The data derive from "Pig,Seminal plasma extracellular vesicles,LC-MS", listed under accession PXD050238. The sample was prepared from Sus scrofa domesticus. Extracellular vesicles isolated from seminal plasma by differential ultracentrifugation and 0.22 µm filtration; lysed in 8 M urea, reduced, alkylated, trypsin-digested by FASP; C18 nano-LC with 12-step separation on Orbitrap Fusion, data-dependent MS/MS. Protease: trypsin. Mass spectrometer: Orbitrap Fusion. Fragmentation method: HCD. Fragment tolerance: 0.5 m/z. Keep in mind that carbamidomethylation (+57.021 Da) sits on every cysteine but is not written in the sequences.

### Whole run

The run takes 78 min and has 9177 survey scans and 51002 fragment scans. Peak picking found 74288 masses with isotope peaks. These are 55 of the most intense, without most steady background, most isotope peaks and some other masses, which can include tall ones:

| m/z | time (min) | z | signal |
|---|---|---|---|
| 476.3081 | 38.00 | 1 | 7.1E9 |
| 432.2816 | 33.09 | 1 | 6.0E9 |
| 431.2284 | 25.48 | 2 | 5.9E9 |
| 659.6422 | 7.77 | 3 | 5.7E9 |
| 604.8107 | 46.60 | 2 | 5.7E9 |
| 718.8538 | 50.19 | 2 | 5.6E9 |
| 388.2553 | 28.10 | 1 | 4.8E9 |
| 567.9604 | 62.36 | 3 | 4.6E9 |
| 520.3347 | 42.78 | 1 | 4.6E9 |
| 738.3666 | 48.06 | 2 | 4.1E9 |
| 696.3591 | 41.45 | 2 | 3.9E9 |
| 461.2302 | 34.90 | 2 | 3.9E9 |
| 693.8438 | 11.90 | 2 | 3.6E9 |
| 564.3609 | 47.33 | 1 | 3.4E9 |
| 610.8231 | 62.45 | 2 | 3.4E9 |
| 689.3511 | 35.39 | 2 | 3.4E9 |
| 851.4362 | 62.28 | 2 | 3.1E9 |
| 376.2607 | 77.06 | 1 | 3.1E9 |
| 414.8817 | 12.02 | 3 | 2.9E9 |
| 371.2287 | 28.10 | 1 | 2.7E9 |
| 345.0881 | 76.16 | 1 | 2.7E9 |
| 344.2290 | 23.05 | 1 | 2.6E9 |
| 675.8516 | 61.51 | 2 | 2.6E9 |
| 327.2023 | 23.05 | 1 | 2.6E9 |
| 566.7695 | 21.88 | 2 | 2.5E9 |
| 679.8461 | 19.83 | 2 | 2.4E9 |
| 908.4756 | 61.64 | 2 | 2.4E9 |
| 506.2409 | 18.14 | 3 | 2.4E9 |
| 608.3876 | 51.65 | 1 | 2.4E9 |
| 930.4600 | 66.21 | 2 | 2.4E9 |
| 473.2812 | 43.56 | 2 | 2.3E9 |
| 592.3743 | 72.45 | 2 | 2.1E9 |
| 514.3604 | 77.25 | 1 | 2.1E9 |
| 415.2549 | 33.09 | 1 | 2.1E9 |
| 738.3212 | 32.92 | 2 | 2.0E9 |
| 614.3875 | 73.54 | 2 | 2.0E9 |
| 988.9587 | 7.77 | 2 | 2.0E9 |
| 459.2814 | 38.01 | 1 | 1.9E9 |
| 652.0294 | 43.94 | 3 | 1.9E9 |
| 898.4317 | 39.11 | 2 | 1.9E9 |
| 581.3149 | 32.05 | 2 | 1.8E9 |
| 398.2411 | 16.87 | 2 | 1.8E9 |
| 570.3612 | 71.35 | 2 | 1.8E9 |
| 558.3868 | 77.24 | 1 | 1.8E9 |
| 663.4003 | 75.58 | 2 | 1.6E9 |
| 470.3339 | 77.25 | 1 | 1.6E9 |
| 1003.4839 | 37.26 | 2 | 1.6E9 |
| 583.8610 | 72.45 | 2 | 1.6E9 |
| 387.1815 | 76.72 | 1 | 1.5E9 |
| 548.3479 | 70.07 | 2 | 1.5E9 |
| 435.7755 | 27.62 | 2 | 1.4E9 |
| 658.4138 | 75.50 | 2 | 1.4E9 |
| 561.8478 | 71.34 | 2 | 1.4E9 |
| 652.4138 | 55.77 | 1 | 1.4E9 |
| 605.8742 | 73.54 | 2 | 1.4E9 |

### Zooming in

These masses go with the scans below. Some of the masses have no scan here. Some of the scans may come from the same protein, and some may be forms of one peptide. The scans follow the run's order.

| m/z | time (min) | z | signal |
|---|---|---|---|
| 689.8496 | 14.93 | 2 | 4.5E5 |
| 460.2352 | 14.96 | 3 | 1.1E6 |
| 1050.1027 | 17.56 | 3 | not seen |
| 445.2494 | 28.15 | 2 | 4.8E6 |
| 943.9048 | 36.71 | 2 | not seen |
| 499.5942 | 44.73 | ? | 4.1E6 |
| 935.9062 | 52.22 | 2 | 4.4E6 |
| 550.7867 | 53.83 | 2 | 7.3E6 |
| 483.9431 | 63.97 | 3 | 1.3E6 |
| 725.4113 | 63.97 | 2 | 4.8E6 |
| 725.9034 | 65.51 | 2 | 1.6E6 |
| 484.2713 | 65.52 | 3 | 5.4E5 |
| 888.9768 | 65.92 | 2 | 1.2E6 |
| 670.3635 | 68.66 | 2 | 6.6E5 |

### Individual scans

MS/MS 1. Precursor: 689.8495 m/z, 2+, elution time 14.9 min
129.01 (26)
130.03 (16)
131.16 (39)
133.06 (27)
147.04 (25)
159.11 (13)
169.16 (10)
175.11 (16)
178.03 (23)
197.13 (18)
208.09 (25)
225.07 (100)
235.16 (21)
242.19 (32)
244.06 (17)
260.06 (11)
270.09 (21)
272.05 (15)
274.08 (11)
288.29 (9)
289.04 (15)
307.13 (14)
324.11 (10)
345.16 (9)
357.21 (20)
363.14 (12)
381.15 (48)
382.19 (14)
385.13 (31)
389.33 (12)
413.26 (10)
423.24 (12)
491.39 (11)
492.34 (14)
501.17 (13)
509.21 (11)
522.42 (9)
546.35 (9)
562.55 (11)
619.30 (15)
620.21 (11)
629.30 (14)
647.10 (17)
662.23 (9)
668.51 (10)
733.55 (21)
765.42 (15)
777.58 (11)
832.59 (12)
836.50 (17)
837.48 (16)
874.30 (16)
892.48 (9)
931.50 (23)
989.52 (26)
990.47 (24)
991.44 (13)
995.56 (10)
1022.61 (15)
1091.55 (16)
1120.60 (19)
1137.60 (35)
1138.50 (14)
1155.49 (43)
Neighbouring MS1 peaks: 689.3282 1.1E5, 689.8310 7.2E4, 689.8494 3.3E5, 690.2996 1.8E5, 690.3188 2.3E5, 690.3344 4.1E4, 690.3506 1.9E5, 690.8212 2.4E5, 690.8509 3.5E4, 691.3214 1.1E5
Ions assigned:
ion	m/z
y(1)	147.04
immonium W	159.11
b(2)-NH3	225.07
b(2)	242.19
b(3)	357.21
y(3)	381.15
y(3) M+1	382.19
y(4)-H2O	491.39
y(4)	509.21
y(6)	765.42
y(7)	836.50
y(8)	1022.61
y(9)-NH3	1120.60
y(9)	1137.60
y(9) M+1	1138.50
Best hit: LQDWAQQQPHK
Confidence: 99%

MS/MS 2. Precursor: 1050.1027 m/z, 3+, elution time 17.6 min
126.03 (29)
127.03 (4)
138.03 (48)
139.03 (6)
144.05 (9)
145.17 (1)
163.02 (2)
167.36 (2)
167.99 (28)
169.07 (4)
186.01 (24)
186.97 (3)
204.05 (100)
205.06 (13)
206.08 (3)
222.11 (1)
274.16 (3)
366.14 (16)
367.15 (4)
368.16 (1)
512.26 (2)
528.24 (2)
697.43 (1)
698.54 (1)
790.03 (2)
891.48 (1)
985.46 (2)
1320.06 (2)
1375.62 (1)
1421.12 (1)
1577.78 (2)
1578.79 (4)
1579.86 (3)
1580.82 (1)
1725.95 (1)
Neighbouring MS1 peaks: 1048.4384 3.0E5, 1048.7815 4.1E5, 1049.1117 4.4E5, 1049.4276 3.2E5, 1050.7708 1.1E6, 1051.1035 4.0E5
Ions assigned: -
Best hit: not identified

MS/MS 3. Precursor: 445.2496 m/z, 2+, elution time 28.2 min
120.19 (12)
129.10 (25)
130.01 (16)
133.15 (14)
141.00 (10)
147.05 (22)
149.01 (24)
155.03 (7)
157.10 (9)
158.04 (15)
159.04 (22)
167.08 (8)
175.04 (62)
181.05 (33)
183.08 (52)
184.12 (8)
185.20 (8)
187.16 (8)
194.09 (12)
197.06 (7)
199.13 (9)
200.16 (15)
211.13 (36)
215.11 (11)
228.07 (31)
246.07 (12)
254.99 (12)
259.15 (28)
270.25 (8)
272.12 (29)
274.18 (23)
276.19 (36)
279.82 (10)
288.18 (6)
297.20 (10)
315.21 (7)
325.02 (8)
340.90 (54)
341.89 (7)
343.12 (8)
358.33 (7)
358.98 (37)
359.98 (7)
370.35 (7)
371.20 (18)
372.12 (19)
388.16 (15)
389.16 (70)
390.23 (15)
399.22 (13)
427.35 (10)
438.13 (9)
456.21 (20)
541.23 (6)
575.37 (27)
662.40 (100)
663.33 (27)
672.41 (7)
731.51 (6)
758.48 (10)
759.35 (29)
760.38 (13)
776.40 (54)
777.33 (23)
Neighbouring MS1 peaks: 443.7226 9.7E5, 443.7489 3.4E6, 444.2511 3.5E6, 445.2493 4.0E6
Ions assigned:
ion	m/z
y(1)-H2O	157.10
y(1)-NH3	158.04
immonium W	159.04
y(1)	175.04
a(2)	200.16
b(2)-NH3	211.13
b(2)	228.07
y(2)-NH3	259.15
y(2)	276.19
y(4)^2+	288.18
b(3)-H2O	297.20
b(3)	315.21
y(3)-H2O	371.20
y(3)	389.16
y(3) M+1	390.23
y(4)	575.37
y(5)	662.40
y(5) M+1	663.33
y(6)-NH3	759.35
y(6)-NH3 M+1	760.38
y(6)	776.40
y(6) M+1	777.33
Best hit: LNSWITR
Confidence: 99%

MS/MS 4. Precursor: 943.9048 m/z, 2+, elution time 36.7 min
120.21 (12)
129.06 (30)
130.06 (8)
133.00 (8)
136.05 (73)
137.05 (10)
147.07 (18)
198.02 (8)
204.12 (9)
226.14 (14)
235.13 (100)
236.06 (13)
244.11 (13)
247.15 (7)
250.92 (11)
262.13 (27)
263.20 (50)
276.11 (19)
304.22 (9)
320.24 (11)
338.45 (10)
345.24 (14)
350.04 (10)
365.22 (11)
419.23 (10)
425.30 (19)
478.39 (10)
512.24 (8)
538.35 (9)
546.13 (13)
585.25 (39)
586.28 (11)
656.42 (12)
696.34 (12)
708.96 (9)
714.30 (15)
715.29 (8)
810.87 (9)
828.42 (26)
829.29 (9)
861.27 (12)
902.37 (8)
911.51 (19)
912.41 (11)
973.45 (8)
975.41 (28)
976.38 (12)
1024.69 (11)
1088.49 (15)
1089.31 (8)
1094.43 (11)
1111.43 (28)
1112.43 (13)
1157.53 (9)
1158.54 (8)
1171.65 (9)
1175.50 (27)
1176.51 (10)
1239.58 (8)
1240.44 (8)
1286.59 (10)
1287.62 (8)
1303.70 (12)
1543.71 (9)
Ions assigned:
ion	m/z
immonium F	120.21
y(1)-H2O	129.06
immonium Y	136.05
y(1)	147.07
a(2)	235.13
y(2)-H2O	244.11
y(2)	262.13
b(2)	263.20
b(4)-H2O	419.23
y(3)	425.30
y(4)	585.25
y(4) M+1	586.28
y(5)-H2O	696.34
y(5)	714.30
y(5) M+1	715.29
y(6)	828.42
y(6) M+1	829.29
y(7)	975.41
y(7) M+1	976.38
y(8)	1088.49
y(8) M+1	1089.31
y(9)-H2O	1157.53
y(9)	1175.50
y(9) M+1	1176.51
y(10)-NH3	1286.59
y(10)-NH3 M+1	1287.62
y(10)	1303.70
Best hit: VYSSFQSLM(+15.99)NECYDK
Confidence: 99%

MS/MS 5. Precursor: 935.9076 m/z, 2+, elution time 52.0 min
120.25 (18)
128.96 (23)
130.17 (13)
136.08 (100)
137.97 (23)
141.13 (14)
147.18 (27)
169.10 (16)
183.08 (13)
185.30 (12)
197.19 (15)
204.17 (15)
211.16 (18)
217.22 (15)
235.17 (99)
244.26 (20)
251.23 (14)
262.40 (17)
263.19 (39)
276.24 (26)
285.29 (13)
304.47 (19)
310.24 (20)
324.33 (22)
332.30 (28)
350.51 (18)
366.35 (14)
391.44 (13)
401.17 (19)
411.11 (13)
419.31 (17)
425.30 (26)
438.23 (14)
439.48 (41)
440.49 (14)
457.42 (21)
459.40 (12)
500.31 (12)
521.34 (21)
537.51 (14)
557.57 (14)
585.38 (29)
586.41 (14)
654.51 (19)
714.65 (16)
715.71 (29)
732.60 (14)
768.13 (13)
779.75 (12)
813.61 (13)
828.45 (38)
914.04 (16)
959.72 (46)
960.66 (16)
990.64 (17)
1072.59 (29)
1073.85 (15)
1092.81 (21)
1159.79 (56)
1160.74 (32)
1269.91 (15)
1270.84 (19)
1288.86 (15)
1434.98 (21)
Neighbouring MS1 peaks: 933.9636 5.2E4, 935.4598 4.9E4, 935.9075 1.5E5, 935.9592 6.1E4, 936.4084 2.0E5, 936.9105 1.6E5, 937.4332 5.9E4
Against scan 4, the neutral mass is about 15.99 Da lighter. The peaks in common include that scan's b(2), y(1), y(2), y(3), y(4), y(5) and y(6). Moved by the same mass: that scan's y(7) to 959.72, y(8) to 1072.59, y(9) to 1159.79.
Ions assigned:
ion	m/z
immonium F	120.25
immonium Y	136.08
y(1)	147.18
a(2)	235.17
y(2)-H2O	244.26
y(2)	262.40
b(2)	263.19
b(3)-H2O	332.30
b(3)	350.51
b(4)-H2O	419.31
y(3)	425.30
y(4)	585.38
y(4) M+1	586.41
y(5)	714.65
y(6)	828.45
y(7)	959.72
y(7) M+1	960.66
y(8)	1072.59
y(9)	1159.79
y(9) M+1	1160.74
y(11)	1434.98
Best hit: VYSSFQSLMNECYDK
Confidence: 99%

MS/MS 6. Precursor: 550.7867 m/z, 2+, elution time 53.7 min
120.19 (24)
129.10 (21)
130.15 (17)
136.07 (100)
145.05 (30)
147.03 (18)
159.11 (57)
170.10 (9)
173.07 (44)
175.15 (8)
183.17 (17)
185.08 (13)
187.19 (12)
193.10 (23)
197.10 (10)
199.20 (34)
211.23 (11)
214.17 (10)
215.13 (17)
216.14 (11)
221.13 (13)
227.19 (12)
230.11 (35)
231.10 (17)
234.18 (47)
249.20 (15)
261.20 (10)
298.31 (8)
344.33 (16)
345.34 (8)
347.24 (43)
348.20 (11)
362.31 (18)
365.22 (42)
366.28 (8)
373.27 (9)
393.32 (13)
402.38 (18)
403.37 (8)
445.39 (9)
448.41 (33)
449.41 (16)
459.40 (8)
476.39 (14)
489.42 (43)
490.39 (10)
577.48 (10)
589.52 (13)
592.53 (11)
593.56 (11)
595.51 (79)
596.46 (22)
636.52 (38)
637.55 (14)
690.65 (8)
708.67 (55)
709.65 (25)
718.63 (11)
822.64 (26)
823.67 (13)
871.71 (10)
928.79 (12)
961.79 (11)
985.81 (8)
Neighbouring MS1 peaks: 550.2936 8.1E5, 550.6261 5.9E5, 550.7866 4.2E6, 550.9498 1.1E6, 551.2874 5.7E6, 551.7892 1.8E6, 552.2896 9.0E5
Ions assigned:
ion	m/z
immonium F	120.19
y(1)-H2O	129.10
immonium Y	136.07
a(2)	145.05
y(1)	147.03
b(2)	173.07
b(3)	230.11
y(2)	234.18
y(5)^2+	298.31
y(3)	347.24
a(4)	365.22
b(4)	393.32
y(4)	448.41
y(5)	595.51
y(5) M+1	596.46
y(6)	708.67
y(6) M+1	709.65
y(7)	871.71
y(9)	985.81
Best hit: N(+0.98)GGYIFTLSK
Confidence: 98%

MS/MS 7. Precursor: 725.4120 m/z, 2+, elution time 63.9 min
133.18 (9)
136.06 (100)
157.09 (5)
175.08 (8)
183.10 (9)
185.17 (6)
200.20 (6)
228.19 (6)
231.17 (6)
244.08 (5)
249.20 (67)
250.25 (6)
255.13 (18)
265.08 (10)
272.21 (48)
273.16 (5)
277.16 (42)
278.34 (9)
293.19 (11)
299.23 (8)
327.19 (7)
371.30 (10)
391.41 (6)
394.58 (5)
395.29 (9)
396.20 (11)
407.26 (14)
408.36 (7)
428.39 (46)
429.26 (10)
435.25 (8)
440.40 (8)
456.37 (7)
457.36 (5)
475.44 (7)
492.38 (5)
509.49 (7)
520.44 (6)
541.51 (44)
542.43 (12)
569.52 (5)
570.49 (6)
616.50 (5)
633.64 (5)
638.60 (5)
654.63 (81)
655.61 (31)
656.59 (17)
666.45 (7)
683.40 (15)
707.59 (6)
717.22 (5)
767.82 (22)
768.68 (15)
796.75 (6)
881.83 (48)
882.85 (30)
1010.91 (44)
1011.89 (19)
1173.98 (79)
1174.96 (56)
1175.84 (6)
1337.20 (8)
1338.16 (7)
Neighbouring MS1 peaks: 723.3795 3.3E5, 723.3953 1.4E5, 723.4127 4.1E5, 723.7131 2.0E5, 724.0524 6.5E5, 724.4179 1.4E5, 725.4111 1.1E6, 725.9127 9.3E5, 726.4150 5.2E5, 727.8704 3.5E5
Ions assigned:
ion	m/z
immonium Y	136.06
y(1)	175.08
a(2)	249.20
y(2)	272.21
b(2)	277.16
y(3)	371.30
y(4)	428.39
y(4) M+1	429.26
b(3)	440.40
y(5)	541.51
y(5) M+1	542.43
b(4)	569.52
y(6)	654.63
y(6) M+1	655.61
b(5)-NH3	666.45
b(5)	683.40
y(7)	767.82
b(6)	796.75
y(8)	881.83
y(8) M+1	882.85
y(9)	1010.91
y(9) M+1	1011.89
y(10)	1173.98
y(10) M+1	1174.96
Best hit: IYYENILLGVPR
Confidence: 99%

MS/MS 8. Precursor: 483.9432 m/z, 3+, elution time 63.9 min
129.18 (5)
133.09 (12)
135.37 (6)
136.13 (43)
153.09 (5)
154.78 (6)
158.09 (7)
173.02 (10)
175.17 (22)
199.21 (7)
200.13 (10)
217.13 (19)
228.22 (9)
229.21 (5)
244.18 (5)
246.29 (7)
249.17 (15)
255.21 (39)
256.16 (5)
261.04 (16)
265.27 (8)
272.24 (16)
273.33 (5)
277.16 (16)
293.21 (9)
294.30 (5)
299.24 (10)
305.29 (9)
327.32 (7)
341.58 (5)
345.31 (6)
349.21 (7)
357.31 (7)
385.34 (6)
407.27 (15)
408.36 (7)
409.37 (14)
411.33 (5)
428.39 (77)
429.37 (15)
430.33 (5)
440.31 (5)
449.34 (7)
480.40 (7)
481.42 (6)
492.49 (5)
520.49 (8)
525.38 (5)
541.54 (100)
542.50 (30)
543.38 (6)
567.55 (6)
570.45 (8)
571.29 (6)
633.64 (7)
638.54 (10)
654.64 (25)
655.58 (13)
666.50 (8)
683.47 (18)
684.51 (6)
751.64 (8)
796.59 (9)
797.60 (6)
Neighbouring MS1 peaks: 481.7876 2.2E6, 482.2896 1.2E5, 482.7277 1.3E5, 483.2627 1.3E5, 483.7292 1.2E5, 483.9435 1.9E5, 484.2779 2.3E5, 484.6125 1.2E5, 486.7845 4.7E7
The same neutral mass as scan 7, in a different charge state and at about the same time. Recurring here: that scan's b(3), b(5), b(6), y(1), y(2), y(4), y(5) and y(6).
Ions assigned:
ion	m/z
immonium Y	136.13
y(1)	175.17
a(2)	249.17
y(2)-NH3	255.21
y(2)	272.24
b(2)	277.16
y(4)	428.39
y(4) M+1	429.37
b(3)	440.31
y(5)	541.54
y(5) M+1	542.50
b(11)^2+	638.54
y(6)	654.64
y(6) M+1	655.58
b(5)-NH3	666.50
b(5)	683.47
b(5) M+1	684.51
b(6)	796.59
b(6) M+1	797.60
Best hit: IYYENILLGVPR
Confidence: 99%

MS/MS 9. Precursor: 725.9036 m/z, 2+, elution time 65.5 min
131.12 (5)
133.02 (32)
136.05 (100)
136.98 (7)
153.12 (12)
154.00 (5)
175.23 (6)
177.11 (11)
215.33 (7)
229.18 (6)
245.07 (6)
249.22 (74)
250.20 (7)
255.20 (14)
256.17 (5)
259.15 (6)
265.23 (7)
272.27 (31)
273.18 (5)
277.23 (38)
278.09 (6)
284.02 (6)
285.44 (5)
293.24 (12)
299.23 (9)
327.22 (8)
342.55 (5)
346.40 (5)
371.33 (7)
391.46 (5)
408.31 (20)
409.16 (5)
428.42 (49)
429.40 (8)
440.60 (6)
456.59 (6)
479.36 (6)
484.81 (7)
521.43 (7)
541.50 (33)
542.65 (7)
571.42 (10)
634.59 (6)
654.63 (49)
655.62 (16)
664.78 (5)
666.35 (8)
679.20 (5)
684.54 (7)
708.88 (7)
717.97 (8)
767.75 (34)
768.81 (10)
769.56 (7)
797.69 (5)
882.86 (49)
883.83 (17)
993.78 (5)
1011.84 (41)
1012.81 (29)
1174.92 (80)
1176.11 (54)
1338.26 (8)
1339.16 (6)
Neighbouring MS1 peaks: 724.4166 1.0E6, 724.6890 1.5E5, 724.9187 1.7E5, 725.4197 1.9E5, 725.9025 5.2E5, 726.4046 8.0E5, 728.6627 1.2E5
Against scan 7, this peptide measures about 0.98 Da heavier. The peaks in common include scan 7's b(2), y(1), y(2), y(3), y(4), y(5), y(6) and y(7).
Ions assigned:
ion	m/z
immonium Y	136.05
y(1)	175.23
a(2)	249.22
y(2)-NH3	255.20
b(2)-H2O	259.15
y(2)	272.27
b(2)	277.23
y(3)	371.33
y(4)	428.42
y(4) M+1	429.40
y(5)	541.50
y(5) M+1	542.65
y(6)	654.63
y(6) M+1	655.62
b(5)-H2O	666.35
b(5)	684.54
y(7)	767.75
y(7) M+1	768.81
a(6)	769.56
b(6)	797.69
y(8)	882.86
y(8) M+1	883.83
y(9)-H2O	993.78
y(9)	1011.84
y(9) M+1	1012.81
y(10)	1174.92
y(10) M+1	1176.11
Best hit: IYYEN(+0.98)ILLGVPR
Confidence: 98%

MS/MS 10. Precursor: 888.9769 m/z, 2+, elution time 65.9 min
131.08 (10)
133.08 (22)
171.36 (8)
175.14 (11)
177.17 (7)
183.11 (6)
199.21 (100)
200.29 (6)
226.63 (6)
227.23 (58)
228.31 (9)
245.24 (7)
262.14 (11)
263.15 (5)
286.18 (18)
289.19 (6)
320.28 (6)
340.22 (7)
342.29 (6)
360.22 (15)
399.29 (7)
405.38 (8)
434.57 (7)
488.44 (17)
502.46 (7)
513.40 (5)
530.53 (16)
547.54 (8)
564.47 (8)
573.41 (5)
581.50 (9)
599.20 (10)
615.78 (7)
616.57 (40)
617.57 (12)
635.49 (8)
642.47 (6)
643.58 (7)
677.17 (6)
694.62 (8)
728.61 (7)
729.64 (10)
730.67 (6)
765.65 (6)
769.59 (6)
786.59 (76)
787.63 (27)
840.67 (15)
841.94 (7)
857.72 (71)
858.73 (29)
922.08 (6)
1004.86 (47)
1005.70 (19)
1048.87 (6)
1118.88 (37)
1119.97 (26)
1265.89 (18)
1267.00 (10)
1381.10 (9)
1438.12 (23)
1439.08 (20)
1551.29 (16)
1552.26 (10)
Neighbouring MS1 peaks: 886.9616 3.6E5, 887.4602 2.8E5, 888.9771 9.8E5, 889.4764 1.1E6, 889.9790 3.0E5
Ions assigned:
ion	m/z
y(1)	175.14
a(2)	199.21
b(2)	227.23
y(2)	289.19
y(3)-H2O	342.29
y(3)	360.22
y(4)	488.44
y(5)	616.57
y(5) M+1	617.57
y(6)	729.64
y(6) M+1	730.67
y(7)-NH3	769.59
y(7)	786.59
y(7) M+1	787.63
y(8)-NH3	840.67
y(8)	857.72
y(8) M+1	858.73
y(9)	1004.86
y(9) M+1	1005.70
b(10)	1048.87
y(10)	1118.88
y(10) M+1	1119.97
y(11)	1265.89
y(11) M+1	1267.00
y(12)	1381.10
y(13)	1438.12
y(13) M+1	1439.08
Best hit: IILGDFNFAGIQQANR
Confidence: 99%

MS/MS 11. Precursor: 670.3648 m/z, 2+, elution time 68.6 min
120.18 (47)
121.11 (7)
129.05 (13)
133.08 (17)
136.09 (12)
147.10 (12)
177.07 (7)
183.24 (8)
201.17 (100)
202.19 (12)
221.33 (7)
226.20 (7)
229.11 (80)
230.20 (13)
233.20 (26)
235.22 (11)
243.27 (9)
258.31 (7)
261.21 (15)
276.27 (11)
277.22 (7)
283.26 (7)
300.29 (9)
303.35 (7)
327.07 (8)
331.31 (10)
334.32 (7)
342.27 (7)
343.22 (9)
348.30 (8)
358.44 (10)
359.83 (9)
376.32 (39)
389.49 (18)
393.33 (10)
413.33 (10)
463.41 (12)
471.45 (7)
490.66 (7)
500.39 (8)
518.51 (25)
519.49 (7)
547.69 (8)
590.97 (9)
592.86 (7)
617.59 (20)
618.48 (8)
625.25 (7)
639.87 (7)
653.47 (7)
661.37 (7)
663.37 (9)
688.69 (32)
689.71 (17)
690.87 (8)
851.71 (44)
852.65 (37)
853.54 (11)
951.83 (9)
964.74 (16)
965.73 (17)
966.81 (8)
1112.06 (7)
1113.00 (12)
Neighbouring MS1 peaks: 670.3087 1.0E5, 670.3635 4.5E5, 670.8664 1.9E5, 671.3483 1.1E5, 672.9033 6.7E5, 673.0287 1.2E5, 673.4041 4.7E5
Ions assigned:
ion	m/z
immonium F	120.18
immonium Y	136.09
y(1)	147.10
a(2)	201.17
b(2)	229.11
y(2)-H2O	258.31
y(2)	276.27
a(3)	348.30
b(3)-H2O	358.44
b(3)	376.32
y(3)	389.49
b(4)-H2O	471.45
y(4)-H2O	500.39
y(4)	518.51
y(4) M+1	519.49
y(9)-H2O^2+	547.69
y(5)	617.59
y(5) M+1	618.48
y(6)	688.69
y(6) M+1	689.71
y(7)	851.71
b(8)	951.83
y(8)	964.74
Best hit: DLFLYAVELEK
Confidence: 99%

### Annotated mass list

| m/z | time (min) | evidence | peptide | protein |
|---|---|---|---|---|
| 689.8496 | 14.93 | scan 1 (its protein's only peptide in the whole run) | LQDWAQQQPHK | GAMT (rests on one peptide) |
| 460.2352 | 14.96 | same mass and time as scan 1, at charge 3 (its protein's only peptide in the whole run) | LQDWAQQQPHK | GAMT (rests on one peptide) |
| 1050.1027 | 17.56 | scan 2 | no label | - |
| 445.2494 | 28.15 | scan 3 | LNSWITR | PKD2L2 |
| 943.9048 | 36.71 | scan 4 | VYSSFQSLM(+15.99)NECYDK | PKD2L2 |
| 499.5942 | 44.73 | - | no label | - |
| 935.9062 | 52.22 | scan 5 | VYSSFQSLMNECYDK | PKD2L2 |
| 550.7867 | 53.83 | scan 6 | N(+0.98)GGYIFTLSK | PKD2L2 |
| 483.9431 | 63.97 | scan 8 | IYYENILLGVPR | PKD2L2 |
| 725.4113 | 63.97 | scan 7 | IYYENILLGVPR | PKD2L2 |
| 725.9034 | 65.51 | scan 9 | IYYEN(+0.98)ILLGVPR | PKD2L2 |
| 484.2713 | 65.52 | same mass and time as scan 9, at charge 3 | IYYEN(+0.98)ILLGVPR | PKD2L2 |
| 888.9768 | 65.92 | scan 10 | IILGDFNFAGIQQANR | PKD2L2 |
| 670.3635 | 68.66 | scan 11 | DLFLYAVELEK | PKD2L2 |

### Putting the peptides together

- Scans 3, 4, 5, 6, 7, 8, 9, 10 and 11: 6 peptides of Polycystin-2-like protein 2 (PKD2L2, I3LK18). These scans cover residues 119-130, 143-157, 197-206, 220-226, 449-464 and 595-605 of its 626 residues.